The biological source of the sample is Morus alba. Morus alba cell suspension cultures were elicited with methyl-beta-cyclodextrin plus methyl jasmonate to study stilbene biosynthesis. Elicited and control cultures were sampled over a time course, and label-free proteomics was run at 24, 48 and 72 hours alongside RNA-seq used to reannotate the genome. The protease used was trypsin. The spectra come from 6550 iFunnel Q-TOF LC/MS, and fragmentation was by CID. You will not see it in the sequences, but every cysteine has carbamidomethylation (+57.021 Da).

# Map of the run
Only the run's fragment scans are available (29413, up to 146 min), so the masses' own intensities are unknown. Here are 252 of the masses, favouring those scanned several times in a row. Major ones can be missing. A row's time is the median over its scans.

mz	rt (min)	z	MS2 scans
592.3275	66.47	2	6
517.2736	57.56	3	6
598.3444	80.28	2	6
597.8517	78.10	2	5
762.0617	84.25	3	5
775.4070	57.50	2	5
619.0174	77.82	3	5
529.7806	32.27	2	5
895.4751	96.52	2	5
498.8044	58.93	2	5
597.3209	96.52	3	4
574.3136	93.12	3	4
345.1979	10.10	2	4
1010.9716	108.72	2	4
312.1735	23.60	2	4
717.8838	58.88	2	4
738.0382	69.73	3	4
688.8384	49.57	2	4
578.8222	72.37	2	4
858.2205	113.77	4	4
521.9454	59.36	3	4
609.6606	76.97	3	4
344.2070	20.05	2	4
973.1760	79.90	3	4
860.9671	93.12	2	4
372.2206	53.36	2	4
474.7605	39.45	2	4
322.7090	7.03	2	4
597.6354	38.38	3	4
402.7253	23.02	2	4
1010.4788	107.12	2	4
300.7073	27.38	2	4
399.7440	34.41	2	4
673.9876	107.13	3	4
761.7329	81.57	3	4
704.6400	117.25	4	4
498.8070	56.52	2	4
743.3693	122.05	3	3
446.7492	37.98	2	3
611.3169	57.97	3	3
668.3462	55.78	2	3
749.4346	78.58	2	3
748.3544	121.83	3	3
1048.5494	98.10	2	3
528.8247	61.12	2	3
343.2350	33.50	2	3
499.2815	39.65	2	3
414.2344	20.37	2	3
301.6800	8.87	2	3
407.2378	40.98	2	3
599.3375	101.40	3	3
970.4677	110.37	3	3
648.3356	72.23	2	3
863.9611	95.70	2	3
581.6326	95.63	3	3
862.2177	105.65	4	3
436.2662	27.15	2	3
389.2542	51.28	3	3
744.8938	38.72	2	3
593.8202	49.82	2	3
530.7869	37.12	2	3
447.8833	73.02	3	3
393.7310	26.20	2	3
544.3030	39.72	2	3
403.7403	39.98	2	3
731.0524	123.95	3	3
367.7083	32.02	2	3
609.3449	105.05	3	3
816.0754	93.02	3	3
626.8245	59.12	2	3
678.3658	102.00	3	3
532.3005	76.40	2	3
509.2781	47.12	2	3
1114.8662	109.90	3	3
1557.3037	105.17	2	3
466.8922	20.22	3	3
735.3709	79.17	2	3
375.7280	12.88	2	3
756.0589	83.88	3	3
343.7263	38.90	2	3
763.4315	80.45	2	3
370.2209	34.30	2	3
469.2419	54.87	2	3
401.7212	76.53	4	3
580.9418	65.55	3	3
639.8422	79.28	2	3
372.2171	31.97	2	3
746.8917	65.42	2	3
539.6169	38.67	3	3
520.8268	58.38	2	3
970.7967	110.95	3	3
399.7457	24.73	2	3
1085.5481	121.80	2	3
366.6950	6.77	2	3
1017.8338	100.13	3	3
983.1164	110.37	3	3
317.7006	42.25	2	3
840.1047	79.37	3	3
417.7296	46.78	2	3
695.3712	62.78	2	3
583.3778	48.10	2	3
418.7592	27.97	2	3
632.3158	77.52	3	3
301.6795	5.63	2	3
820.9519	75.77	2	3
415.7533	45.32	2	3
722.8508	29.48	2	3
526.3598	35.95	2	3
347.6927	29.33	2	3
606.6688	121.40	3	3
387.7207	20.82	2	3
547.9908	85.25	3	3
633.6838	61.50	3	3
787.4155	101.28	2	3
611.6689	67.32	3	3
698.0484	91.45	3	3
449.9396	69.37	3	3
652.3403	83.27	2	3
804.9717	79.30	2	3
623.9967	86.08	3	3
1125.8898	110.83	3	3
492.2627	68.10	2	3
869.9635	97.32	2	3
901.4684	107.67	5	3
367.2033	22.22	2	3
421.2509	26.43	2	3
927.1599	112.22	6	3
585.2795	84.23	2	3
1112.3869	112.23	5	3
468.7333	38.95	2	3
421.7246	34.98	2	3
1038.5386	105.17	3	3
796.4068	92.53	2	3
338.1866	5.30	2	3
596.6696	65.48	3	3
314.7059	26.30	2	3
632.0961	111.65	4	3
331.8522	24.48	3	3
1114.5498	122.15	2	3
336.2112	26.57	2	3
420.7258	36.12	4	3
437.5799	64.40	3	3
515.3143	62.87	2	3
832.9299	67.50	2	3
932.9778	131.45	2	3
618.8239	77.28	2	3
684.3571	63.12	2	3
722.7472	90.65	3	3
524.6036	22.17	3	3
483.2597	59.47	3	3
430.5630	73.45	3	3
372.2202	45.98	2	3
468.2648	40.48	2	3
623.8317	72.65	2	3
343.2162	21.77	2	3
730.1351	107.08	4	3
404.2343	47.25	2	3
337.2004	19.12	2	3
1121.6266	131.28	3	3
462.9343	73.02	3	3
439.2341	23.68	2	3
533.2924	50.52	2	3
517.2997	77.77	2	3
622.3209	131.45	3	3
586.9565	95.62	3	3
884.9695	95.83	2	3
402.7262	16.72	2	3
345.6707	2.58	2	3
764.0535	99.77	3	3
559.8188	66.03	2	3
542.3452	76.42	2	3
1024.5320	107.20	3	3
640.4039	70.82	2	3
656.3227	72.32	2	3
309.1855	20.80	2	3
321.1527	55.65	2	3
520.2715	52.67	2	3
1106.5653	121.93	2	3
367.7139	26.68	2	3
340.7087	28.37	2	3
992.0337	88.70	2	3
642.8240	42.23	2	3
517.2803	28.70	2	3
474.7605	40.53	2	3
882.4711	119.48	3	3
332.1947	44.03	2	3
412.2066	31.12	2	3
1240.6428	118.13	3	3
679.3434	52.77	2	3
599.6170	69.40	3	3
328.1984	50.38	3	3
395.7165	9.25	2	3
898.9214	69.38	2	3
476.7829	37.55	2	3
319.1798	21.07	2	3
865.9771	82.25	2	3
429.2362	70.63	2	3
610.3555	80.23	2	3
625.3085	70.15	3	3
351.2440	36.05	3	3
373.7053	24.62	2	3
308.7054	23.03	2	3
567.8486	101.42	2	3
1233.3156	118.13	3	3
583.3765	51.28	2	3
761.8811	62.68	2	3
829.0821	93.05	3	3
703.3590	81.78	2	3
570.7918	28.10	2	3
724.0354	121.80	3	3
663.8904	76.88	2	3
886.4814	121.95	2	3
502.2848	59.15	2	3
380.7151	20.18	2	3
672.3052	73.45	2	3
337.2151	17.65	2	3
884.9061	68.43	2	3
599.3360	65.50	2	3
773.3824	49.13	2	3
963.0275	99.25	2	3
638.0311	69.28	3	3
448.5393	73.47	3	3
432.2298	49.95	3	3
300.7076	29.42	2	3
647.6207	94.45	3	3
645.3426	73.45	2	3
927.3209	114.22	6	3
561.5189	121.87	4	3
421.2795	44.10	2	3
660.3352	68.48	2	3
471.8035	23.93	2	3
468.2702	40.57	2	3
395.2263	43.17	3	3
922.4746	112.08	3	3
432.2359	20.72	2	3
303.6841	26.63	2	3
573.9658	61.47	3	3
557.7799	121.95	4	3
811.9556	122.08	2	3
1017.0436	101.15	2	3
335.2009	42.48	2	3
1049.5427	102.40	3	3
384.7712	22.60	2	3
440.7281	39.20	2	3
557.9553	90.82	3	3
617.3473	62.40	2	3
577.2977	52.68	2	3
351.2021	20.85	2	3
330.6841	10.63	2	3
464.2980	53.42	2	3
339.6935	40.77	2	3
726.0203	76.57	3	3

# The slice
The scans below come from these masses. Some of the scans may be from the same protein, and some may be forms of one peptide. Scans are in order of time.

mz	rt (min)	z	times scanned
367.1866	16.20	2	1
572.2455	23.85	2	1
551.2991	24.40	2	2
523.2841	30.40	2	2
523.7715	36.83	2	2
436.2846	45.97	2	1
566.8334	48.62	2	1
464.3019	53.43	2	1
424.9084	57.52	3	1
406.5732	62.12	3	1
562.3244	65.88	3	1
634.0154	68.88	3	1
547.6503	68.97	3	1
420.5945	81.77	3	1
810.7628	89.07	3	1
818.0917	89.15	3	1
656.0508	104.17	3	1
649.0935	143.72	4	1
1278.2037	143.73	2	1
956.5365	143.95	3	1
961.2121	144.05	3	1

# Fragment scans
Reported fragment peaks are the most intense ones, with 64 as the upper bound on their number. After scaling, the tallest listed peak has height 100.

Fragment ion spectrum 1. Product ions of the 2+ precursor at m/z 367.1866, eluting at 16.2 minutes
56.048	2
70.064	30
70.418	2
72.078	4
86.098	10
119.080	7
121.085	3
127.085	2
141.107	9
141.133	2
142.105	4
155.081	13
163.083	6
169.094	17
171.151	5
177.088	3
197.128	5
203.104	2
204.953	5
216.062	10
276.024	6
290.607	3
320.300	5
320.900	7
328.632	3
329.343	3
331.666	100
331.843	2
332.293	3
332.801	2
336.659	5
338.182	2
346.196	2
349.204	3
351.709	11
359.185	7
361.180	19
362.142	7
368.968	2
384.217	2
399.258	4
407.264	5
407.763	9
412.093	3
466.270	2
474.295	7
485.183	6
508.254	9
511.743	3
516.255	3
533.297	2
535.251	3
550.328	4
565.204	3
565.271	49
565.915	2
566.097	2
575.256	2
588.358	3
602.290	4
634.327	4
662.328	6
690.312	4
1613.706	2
Peptide candidates:
1) APGFGER: probable
Labelled peaks:
immonium P: 70.064
int. PG-CO: 127.085
int. PG: 155.081
b2: 169.094
y6^2+: 331.666
y3: 361.180
y4: 508.254
y5: 565.271
y6: 662.328

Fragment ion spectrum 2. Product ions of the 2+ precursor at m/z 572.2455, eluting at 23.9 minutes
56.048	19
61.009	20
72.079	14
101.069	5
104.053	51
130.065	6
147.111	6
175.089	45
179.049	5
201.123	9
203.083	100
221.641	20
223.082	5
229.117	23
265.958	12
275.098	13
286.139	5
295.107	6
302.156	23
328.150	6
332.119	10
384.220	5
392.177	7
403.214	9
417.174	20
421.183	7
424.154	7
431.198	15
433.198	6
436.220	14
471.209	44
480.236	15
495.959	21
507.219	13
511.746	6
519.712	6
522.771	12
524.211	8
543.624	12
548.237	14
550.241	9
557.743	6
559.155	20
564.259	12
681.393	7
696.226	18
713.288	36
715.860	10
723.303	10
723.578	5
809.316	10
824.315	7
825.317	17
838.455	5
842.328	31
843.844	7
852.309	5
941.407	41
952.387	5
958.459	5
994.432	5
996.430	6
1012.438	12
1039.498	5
Peptide candidates:
1) MAVEYENCK: secure
Labelled peaks:
immonium V: 72.079
immonium M: 104.053
y1: 147.111
a2: 175.089
int. VE-CO: 201.123
b2: 203.083
int. VE: 229.117
b3: 302.156
y3: 421.183
b4: 431.198
y7^2+: 471.209
y5: 713.288
b6: 723.303
y6-H2O: 824.315
y6-NH3: 825.317
y6: 842.328
y7: 941.407
y8-H2O: 994.432
y8: 1012.438

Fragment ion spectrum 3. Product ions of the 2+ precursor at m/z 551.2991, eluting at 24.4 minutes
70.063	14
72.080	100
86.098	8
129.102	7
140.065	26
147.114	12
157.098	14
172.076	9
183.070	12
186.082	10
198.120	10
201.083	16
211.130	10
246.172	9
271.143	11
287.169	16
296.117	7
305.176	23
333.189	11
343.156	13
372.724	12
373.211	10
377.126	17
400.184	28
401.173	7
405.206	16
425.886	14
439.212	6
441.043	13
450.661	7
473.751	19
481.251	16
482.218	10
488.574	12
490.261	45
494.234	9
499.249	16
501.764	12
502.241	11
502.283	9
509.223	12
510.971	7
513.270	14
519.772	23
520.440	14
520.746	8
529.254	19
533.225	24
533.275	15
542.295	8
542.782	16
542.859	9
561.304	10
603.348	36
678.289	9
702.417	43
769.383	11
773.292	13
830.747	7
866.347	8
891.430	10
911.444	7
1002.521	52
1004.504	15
Peptide candidates:
1) VGNEVLGQASK: secure
Labelled peaks:
immonium V: 72.080
immonium L/I: 86.098
a2: 129.102
y1: 147.114
b2: 157.098
b3: 271.143
y3-H2O: 287.169
y3: 305.176
b4: 400.184
b5-NH3: 482.218
y5: 490.261
b5: 499.249
y10^2+: 501.764
p-H2O^2+: 542.295
p-NH3^2+: 542.782
y6: 603.348
y7: 702.417
y10: 1002.521

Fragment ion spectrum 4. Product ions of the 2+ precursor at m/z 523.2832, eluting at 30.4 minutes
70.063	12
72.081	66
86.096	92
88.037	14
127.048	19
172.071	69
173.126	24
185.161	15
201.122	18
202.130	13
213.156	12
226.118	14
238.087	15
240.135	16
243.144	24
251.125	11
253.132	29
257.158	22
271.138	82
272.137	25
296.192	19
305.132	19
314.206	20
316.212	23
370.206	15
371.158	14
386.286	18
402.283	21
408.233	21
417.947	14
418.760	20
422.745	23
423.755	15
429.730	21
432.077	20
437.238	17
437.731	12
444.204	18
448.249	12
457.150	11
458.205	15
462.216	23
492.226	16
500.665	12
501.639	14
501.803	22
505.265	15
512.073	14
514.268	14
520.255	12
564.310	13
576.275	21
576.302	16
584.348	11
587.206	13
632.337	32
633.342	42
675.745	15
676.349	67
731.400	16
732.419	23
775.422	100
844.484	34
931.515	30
Peptide candidates:
1) NGVVTLEEGK: probable
Labelled peaks:
immonium V: 72.081
immonium L/I: 86.096
b2: 172.071
int. VT: 201.122
a3: 243.144
b3-H2O: 253.132
b3: 271.138
int. VTL: 314.206
b4: 370.206
y4-H2O: 444.204
y4: 462.216
p-H2O^2+: 514.268
b6: 584.348
y6: 676.349
y7: 775.422
y9: 931.515

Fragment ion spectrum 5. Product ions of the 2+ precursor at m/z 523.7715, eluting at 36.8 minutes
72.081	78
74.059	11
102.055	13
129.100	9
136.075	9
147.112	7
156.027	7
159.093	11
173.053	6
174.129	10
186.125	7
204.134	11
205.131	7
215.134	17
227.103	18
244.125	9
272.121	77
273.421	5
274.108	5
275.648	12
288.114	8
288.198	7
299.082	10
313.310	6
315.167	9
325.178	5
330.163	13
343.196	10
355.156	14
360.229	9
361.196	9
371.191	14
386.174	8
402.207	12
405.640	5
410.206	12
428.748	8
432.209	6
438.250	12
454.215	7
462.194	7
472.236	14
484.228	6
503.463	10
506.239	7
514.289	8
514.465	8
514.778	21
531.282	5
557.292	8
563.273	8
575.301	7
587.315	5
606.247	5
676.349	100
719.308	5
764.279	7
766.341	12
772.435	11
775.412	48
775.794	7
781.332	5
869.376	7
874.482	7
Relative to scan 4, the neutral mass is about 0.98 Da heavier. The peaks in common include that scan's y6 and y7. Moved by the same mass: that scan's b2 to 173.053, b3 to 272.121, b4 to 371.191.
Peptide candidates:
1) N[+0.9840]GVVTLEEGK: probable
Labelled peaks:
immonium V: 72.081
immonium T: 74.059
immonium E: 102.055
y1-H2O: 129.100
y1: 147.112
b2-NH3: 156.027
b2: 173.053
y2: 204.134
a3: 244.125
b3: 272.121
y3-H2O: 315.167
y6-NH3^2+: 330.163
a4: 343.196
b4: 371.191
b5: 472.236
y5-H2O: 557.292
y5: 575.301
y6: 676.349
y7: 775.412
y8: 874.482

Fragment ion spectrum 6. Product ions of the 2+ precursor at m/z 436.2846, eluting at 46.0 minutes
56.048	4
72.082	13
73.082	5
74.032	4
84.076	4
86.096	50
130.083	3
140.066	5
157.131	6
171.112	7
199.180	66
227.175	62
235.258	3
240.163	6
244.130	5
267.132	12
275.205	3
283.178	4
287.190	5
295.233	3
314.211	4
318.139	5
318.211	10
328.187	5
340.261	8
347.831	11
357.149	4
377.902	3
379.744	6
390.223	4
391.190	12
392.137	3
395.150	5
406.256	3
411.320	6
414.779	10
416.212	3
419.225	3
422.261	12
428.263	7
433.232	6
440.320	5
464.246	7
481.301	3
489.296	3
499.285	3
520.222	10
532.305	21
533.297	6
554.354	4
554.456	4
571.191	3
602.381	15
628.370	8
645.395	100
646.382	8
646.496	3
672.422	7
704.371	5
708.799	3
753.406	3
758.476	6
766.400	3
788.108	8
Peptide candidates:
1) LLLVDK[+43.0058]K: uncertain
2) LLLVDKK[+43.0058]: outside chance
Labelled peaks (top candidate):
immonium V: 72.082
immonium L/I: 86.096
a2: 199.180
b2: 227.175
y2: 318.211
int. LVD: 328.187
b3: 340.261
y6^2+: 379.744
y3-NH3: 416.212
y3: 433.232
int. LVDK[+43.0058]: 499.285
y4: 532.305
b5: 554.354
y5-NH3: 628.370
y5: 645.395
y6: 758.476

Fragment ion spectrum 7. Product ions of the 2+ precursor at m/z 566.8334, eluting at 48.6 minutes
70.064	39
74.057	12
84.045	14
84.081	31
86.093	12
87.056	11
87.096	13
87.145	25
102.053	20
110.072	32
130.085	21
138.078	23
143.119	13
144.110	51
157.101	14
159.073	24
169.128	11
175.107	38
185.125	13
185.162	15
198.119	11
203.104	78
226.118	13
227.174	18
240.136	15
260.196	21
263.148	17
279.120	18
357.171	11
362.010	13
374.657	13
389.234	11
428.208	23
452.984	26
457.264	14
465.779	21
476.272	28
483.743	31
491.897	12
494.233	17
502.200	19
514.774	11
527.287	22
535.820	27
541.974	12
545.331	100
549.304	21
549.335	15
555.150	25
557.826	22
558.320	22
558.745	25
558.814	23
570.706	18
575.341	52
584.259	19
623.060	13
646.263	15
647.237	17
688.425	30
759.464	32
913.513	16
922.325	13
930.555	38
Peptide candidates:
1) TTK[+43.0058]ALVSELK: probable
Labelled peaks:
immonium E-H2O: 84.045
immonium K-NH3: 84.081
y1-NH3: 130.085
a2: 175.107
b2: 203.104
y2: 260.196
b3-NH3: 357.171
y3: 389.234
b4-NH3: 428.208
y8-NH3^2+: 457.264
y8^2+: 465.779
y4: 476.272
p-H2O^2+: 557.826
b5: 558.320
y5: 575.341
y6: 688.425
y7: 759.464
y8: 930.555

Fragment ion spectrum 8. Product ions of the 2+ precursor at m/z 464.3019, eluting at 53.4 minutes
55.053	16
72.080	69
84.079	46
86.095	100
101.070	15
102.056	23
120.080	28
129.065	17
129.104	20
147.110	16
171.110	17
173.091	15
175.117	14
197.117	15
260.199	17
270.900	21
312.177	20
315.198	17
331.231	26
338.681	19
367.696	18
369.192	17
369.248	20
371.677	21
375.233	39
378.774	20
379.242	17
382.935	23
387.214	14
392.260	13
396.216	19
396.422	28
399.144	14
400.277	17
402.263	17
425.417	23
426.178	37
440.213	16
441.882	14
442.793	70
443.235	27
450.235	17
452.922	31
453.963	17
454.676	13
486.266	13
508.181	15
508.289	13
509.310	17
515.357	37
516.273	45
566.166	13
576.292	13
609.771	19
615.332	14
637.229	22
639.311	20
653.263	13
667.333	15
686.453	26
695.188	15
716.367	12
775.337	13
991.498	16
Peptide candidates:
1) GALK[+43.0058]IAALK: probable
Labelled peaks:
immonium L/I: 86.095
a2: 101.070
b2: 129.065
y1-H2O: 129.104
y2: 260.199
y3: 331.231
int. IAAL: 369.248
b4-NH3: 396.216
y7^2+: 400.277
b5-NH3: 509.310
y5: 515.357
y6: 686.453

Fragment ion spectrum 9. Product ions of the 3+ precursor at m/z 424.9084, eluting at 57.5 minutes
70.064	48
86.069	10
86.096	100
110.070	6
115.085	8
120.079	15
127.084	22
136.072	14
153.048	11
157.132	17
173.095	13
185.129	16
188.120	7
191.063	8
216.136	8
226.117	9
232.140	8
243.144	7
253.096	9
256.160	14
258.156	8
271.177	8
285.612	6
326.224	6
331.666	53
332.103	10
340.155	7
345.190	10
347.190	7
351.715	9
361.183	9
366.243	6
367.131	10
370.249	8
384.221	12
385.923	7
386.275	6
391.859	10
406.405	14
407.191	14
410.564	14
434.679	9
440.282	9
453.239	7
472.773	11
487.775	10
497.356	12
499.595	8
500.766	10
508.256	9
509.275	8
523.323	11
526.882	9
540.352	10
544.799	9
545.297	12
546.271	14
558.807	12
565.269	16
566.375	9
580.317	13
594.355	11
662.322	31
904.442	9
Compared with scan 1, the neutral mass is about 539.34 Da heavier. The peaks in common include that scan's y3, y4, y5, y6 and y6^2+.
Peptide candidates:
1) IAALK[+43.0058]APGFGER: favoured
Labelled peaks:
immonium P: 70.064
immonium L/I: 86.096
immonium F: 120.079
a2: 157.132
b2: 185.129
int. APG: 226.117
int. K[+43.0058]A: 243.144
y6^2+: 331.666
y3: 361.183
y9-NH3^2+: 500.766
y4: 508.256
y9^2+: 509.275
b5-NH3: 523.323
b5: 540.352
y10^2+: 544.799
y10^2+ isotope: 545.297
y5: 565.269
y11^2+: 580.317
b6-NH3: 594.355
y6: 662.322

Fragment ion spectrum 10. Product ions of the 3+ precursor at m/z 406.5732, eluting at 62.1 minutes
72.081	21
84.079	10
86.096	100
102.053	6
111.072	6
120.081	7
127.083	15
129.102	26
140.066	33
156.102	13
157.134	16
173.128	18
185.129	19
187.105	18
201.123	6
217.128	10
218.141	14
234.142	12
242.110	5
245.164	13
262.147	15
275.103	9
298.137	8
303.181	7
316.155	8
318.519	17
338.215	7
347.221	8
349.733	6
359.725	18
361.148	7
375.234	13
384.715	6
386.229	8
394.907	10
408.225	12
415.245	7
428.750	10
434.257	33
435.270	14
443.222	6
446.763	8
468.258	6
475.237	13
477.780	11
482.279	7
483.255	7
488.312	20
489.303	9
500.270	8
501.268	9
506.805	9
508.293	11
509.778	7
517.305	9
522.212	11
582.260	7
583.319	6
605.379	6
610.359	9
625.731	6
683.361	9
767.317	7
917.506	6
Peptide candidates:
1) ALVSELK[+43.0058]SISK: probable
Labelled peaks:
immonium V: 72.081
immonium L/I: 86.096
y1-H2O: 129.102
a2: 157.134
b2: 185.129
y2: 234.142
y5^2+: 303.181
y3: 347.221
y6^2+: 359.725
y7-H2O^2+: 415.245
y4: 434.257
b5: 500.270
y9-H2O^2+: 508.293
y9^2+: 517.305
y8-NH3: 917.506

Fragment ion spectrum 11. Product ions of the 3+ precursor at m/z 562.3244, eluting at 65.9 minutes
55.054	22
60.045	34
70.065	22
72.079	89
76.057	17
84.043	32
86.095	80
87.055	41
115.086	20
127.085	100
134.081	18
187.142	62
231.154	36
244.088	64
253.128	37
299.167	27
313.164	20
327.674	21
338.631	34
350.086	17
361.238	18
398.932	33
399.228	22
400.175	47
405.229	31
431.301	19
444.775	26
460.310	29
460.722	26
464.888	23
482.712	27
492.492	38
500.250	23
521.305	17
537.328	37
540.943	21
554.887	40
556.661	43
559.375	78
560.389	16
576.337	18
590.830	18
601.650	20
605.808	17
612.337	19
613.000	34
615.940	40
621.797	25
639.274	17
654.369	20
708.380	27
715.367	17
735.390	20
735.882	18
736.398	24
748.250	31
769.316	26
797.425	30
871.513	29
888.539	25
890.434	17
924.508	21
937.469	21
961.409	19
Peptide candidates:
1) VGNEVLGQASK[+43.0058]VVLTK: outside chance
Labelled peaks:
immonium V: 72.079
immonium E-H2O: 84.043
immonium L/I: 86.095
immonium N: 87.055
b3-H2O: 253.128
int. LGQ: 299.167
y3: 361.238
b4: 400.175
y8^2+: 444.775
y4: 460.310
y10^2+: 537.328
y5: 559.375
b6: 612.337
b8: 797.425
y8-NH3: 871.513
y8: 888.539
b10-H2O: 937.469

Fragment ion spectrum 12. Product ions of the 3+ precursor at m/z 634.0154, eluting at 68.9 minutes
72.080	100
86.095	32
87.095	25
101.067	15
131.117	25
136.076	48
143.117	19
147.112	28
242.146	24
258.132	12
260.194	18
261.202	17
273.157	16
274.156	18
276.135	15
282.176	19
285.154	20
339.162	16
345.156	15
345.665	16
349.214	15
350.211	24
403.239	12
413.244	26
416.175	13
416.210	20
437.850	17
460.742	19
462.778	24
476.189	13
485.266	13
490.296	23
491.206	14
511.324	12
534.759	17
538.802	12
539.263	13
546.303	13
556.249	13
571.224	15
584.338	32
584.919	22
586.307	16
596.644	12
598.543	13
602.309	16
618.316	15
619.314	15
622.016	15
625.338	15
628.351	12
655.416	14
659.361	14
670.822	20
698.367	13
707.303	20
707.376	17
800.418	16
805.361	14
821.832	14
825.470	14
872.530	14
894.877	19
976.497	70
Peptide candidates:
1) LSGGVAVIQVGAQTETELK: probable
Labelled peaks:
immonium V: 72.080
immonium L/I: 86.095
y1: 147.112
y2: 260.194
int. QVG: 285.154
y7-NH3^2+: 416.210
b6: 485.266
y4: 490.296
b7: 584.338
y11^2+: 602.309
y5: 619.314
p-NH3^3+: 628.351
b9: 825.470
y9: 976.497

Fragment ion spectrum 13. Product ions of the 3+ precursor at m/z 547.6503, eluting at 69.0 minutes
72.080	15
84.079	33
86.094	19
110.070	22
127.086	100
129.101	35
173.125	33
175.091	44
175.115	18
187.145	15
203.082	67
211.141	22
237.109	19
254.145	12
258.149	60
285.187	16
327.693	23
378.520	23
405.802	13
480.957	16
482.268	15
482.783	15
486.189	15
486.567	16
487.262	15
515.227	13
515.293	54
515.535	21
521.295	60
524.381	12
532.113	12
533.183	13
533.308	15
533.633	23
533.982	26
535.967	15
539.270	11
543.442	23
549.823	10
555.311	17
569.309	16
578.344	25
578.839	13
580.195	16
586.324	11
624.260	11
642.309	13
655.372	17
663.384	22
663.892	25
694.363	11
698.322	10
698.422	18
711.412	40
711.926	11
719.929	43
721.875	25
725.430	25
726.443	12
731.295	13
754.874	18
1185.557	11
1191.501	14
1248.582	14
Peptide candidates:
1) AMLK[+43.0058]LGMKPIPGVSR: uncertain
Labelled peaks:
immonium V: 72.080
immonium K-NH3: 84.079
immonium L/I: 86.094
a2: 175.091
y1: 175.115
b2: 203.082
y5^2+: 258.149
b4: 487.262
y5: 515.293
y10^2+: 521.295
b10-NH3^2+: 555.311
y12^2+: 663.384
y13-NH3^2+: 711.412
y13^2+: 719.929
y7: 725.430

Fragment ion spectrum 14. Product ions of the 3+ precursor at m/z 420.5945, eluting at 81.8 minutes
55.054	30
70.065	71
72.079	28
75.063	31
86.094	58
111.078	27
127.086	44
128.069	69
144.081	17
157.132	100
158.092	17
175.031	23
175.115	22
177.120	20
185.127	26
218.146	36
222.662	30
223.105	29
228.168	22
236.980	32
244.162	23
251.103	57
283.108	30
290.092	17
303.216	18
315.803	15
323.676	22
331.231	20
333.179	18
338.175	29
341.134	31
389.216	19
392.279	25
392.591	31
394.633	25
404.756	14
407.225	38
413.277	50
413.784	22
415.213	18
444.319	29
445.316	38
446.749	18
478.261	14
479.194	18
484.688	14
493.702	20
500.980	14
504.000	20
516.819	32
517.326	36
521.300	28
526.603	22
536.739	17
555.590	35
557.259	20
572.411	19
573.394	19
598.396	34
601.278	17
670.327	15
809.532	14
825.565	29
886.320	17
Peptide candidates:
1) ALSYPLK[+43.0058]LIAK: favoured
2) ALSYPLKLIAK[+43.0058]: outside chance
Labelled peaks (top candidate):
immonium P: 70.065
immonium L/I: 86.094
a2: 157.132
b2: 185.127
y2: 218.146
y4^2+: 222.662
a3: 244.162
y3: 331.231
y7^2+: 413.277
y4: 444.319
y5-NH3: 598.396
y7: 825.565

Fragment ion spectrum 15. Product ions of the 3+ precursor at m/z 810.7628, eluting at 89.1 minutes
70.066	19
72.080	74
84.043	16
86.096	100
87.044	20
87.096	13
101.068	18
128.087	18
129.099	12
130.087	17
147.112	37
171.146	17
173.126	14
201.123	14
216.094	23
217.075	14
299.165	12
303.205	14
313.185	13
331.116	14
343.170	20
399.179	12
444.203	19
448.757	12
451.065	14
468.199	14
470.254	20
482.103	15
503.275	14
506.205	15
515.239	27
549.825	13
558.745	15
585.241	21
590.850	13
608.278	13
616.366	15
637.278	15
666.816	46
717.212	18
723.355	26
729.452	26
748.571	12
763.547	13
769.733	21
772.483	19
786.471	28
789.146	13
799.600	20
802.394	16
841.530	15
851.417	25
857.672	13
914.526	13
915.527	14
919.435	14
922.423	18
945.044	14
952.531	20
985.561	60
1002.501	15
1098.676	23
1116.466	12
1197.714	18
Peptide candidates:
1) TNDLAGDGTTTSVVLAQGLIAEGVK: secure
Labelled peaks:
immonium V: 72.080
immonium E-H2O: 84.043
immonium L/I: 86.096
y1-NH3: 130.087
y1: 147.112
b2: 216.094
y3: 303.205
int. LAQ: 313.185
b4: 444.203
y9-H2O^2+: 448.757
y5: 503.275
b5: 515.239
y11^2+: 549.825
y12-NH3^2+: 590.850
y6: 616.366
y7: 729.452
y8: 786.471
y9: 914.526
y9 isotope: 915.527
y10: 985.561
b12-H2O: 1116.466
y12: 1197.714

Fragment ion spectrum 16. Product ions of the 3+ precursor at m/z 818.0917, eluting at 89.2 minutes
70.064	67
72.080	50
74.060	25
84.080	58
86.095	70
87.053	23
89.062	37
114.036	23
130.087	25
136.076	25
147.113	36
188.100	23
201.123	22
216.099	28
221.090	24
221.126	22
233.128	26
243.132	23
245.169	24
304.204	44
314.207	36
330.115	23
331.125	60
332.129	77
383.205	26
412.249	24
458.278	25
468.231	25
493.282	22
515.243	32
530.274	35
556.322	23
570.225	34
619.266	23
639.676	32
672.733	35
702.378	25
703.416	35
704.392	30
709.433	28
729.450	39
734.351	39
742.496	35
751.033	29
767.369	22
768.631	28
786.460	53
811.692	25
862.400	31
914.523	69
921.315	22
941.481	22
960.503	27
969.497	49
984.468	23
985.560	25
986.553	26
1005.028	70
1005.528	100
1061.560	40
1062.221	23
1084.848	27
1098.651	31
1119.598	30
Peptide candidates:
1) TNDLAGDGTTTSVVLAQGLIAEGVK, carrying a sodium ion in place of a proton (+21.982 Da) at an undetermined site: uncertain
Labelled peaks:
immonium V: 72.080
y1^2+: 74.060
immonium K-NH3: 84.080
immonium L/I: 86.095
y1-NH3: 130.087
y1: 147.113
a2: 188.100
b2: 216.099
b3: 331.125
y10^2+: 493.282
b5: 515.243
y7: 729.450
y8: 786.460
y9: 914.523
y20-H2O^2+: 960.503
y20^2+: 969.497
y10: 985.560
y21^2+: 1005.028
y21^2+ isotope: 1005.528
y22^2+: 1061.560
y11: 1098.651

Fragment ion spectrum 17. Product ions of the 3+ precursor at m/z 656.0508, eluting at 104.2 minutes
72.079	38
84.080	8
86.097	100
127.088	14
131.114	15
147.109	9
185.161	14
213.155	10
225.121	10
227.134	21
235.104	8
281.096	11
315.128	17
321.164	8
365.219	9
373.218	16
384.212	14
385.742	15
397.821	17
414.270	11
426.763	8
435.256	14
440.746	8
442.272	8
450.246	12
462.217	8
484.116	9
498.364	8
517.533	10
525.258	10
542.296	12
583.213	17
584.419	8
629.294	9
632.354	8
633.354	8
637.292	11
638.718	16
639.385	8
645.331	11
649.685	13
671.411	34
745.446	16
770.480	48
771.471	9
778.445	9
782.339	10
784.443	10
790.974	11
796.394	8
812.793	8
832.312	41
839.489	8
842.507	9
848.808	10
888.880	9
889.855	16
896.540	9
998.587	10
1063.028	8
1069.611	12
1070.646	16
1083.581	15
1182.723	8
Peptide candidates:
1) [+43.0058]-LQTGVNKLADLVGVTLGPK: favoured
2) LQTGVNK[+43.0058]LADLVGVTLGPK: outside chance
Labelled peaks (top candidate):
immonium V: 72.079
immonium K-NH3: 84.080
immonium L/I: 86.097
b7-NH3^2+: 384.212
y8^2+: 385.742
y4: 414.270
b8-NH3^2+: 440.746
b5: 542.296
y7: 671.411
y8: 770.480
b7: 784.443
y16^2+: 790.974
y10: 998.587
y11: 1069.611
b10: 1083.581
y12: 1182.723

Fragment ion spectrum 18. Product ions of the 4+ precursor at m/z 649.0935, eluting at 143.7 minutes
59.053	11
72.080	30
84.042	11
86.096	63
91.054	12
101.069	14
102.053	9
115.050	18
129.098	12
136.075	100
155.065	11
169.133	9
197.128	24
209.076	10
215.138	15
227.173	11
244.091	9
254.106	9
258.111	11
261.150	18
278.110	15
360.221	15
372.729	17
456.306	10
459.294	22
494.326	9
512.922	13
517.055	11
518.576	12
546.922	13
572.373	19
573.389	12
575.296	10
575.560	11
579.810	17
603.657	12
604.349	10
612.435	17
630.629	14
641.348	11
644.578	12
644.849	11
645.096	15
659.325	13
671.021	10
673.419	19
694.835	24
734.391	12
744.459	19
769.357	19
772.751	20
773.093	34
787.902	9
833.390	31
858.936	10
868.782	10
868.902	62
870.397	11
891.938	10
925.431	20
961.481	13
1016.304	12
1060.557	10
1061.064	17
Peptide candidates:
1) GGYPVLIIAEDIEQEALATLVVNK with a potassium ion in place of a proton (+37.956 Da) (unlocalised): uncertain
Labelled peaks:
immonium V: 72.080
immonium L/I: 86.096
immonium Q: 101.069
immonium E: 102.053
b2: 115.050
immonium Y: 136.075
y2: 261.150
b3: 278.110
y3: 360.221
y7^2+: 372.729
y4: 459.294
y5: 572.373
y21^4+: 579.810
p-H2O^4+: 644.578
y6: 673.419
y7: 744.459
y19^2+: 1060.557
y19^2+ isotope: 1061.064

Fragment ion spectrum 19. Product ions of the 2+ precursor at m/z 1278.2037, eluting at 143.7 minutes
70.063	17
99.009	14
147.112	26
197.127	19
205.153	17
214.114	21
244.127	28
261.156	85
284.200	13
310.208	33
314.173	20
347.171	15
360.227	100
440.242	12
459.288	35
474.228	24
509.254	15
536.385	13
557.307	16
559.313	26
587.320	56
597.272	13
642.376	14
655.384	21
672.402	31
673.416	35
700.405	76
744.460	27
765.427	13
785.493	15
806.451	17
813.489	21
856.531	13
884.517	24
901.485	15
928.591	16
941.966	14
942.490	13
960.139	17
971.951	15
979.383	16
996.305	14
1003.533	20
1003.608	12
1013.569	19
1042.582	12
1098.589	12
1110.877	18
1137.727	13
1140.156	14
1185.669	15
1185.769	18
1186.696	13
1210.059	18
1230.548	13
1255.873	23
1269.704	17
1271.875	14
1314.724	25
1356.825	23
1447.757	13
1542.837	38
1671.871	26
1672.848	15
Peptide candidates:
1) GGYPVLIIAEDIEQEALATLVVNK: secure
Labelled peaks:
immonium P: 70.063
y1: 147.112
int. PV: 197.127
y2-NH3: 244.127
y2: 261.156
int. IAE: 314.173
y3: 360.227
y4: 459.288
b5: 474.228
b6: 587.320
a7: 672.402
y6: 673.416
b7: 700.405
y7: 744.460
a8: 785.493
b8: 813.489
a9: 856.531
b9: 884.517
y9: 928.591
b10: 1013.569
y11: 1185.669
p-NH3^2+: 1269.704
y12: 1314.724
y14: 1542.837
y15: 1671.871

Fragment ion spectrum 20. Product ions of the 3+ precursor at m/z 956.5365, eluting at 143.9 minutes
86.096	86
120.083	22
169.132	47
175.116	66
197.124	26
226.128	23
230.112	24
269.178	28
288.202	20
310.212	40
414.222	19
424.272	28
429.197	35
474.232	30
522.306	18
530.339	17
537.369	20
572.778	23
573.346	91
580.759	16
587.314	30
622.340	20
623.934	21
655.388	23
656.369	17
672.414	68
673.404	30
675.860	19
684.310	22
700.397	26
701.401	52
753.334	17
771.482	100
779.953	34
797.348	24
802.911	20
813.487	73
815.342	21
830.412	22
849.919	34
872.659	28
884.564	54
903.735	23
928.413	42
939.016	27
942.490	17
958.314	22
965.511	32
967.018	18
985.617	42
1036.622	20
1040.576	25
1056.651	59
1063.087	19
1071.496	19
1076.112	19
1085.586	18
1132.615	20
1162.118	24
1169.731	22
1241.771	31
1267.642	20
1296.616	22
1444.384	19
Relative to scan 19, this peptide measures about 312.19 Da heavier. Recurring here: scan 19's b5, b6, b7 and b8. Shifted by that mass: that scan's y2 to 573.346 (y4 here), y3 to 672.414 (y5 here), y4 to 771.482 (y6 here), y6 to 985.617 (y8 here), y7 to 1056.651 (y9 here).
Peptide candidates:
1) GGYPVLIIAEDIEQEALATLVVNK[+43.0058]LR: probable
Labelled peaks:
immonium L/I: 86.096
y1: 175.116
y2: 288.202
int. PVL: 310.212
int. IAED: 429.197
b5: 474.232
y4: 573.346
b6: 587.314
y5-NH3: 655.388
y5: 672.414
b7: 700.397
y6: 771.482
b8: 813.487
y7: 884.564
y8: 985.617
y9: 1056.651
y20-NH3^2+: 1132.615
y10: 1169.731

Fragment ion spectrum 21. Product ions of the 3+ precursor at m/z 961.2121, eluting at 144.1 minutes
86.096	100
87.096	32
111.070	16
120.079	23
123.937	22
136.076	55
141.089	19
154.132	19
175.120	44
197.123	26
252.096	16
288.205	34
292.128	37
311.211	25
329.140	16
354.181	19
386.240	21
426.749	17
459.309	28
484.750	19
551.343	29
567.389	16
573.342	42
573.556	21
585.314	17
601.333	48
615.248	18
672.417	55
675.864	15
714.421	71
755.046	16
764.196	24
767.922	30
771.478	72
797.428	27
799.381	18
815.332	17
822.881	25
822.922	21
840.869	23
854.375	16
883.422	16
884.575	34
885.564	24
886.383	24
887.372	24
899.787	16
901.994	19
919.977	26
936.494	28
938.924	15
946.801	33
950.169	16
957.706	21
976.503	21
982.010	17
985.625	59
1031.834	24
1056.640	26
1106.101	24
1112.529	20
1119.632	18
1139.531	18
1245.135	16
Peptide candidates:
1) GAYPVLIIAEDIEQEALATLVVNK[+43.0058]LR: uncertain
Labelled peaks:
immonium L/I: 86.096
immonium Y: 136.076
y1: 175.120
y2: 288.205
b3: 292.128
y6^2+: 386.240
y3: 459.309
y4: 573.342
b6: 601.333
y5: 672.417
b7: 714.421
y6: 771.478
y7: 884.575
y8: 985.625
y9: 1056.640

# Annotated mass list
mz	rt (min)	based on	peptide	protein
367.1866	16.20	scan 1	APGFGER	RuBisCO large subunit-binding protein subunit beta (W9QWD3)
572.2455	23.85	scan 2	MAVEYENCK	RuBisCO large subunit-binding protein subunit beta (W9QWD3)
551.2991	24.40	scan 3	VGNEVLGQASK	RuBisCO large subunit-binding protein subunit beta (W9QWD3)
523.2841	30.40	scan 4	NGVVTLEEGK	a variant or close relative of RuBisCO large subunit-binding protein subunit beta (W9QWD3)
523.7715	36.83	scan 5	N[+0.9840]GVVTLEEGK	a variant or close relative of RuBisCO large subunit-binding protein subunit beta (W9QWD3)
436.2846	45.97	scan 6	LLLVDK[+43.0058]K (site uncertain)	RuBisCO large subunit-binding protein subunit beta (W9QWD3)
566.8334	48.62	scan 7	TTK[+43.0058]ALVSELK	RuBisCO large subunit-binding protein subunit beta (W9QWD3)
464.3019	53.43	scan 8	GALK[+43.0058]IAALK	RuBisCO large subunit-binding protein subunit beta (W9QWD3)
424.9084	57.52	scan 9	IAALK[+43.0058]APGFGER (uncertain)	RuBisCO large subunit-binding protein subunit beta (W9QWD3), if the peptide is right
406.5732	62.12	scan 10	ALVSELK[+43.0058]SISK	RuBisCO large subunit-binding protein subunit beta (W9QWD3)
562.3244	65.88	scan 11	VGNEVLGQASK[+43.0058]VVLTK (only a guess)	RuBisCO large subunit-binding protein subunit beta (W9QWD3), if the peptide is right
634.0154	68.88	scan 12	LSGGVAVIQVGAQTETELK	RuBisCO large subunit-binding protein subunit beta (W9QWD3)
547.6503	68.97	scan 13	AMLK[+43.0058]LGMKPIPGVSR (only a guess)	Nascent polypeptide-associated complex subunit alpha-like protein (W9S3Y1), if the peptide is right
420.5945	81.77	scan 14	ALSYPLK[+43.0058]LIAK (uncertain)	RuBisCO large subunit-binding protein subunit beta (W9QWD3), if the peptide is right
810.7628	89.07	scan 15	TNDLAGDGTTTSVVLAQGLIAEGVK	RuBisCO large subunit-binding protein subunit beta (W9QWD3)
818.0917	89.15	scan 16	TNDLAGDGTTTSVVLAQGLIAEGVK with a sodium ion in place of a proton (+21.982 Da); the site is not settled (only a guess)	RuBisCO large subunit-binding protein subunit beta (W9QWD3), if the peptide is right
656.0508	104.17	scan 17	[+43.0058]-LQTGVNKLADLVGVTLGPK (site uncertain)	RuBisCO large subunit-binding protein subunit beta (W9QWD3)
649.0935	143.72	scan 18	GGYPVLIIAEDIEQEALATLVVNK with a potassium ion in place of a proton (+37.956 Da); the site is not settled (only a guess)	RuBisCO large subunit-binding protein subunit beta (W9QWD3), if the peptide is right
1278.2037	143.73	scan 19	GGYPVLIIAEDIEQEALATLVVNK	RuBisCO large subunit-binding protein subunit beta (W9QWD3)
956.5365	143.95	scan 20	GGYPVLIIAEDIEQEALATLVVNK[+43.0058]LR	RuBisCO large subunit-binding protein subunit beta (W9QWD3)
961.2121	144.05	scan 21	GAYPVLIIAEDIEQEALATLVVNK[+43.0058]LR (only a guess)	a variant or close relative of RuBisCO large subunit-binding protein subunit beta (W9QWD3), if the peptide is right

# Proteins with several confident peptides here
- Scans 1, 2, 3, 4, 5, 6, 7, 8, 10, 12, 15, 17, 19 and 20: 13 peptides of RuBisCO large subunit-binding protein subunit beta (L484_002945, W9QWD3, Morus notabilis) or of its close relatives. Scans 9, 11, 14, 16, 18 and 21 may belong here too.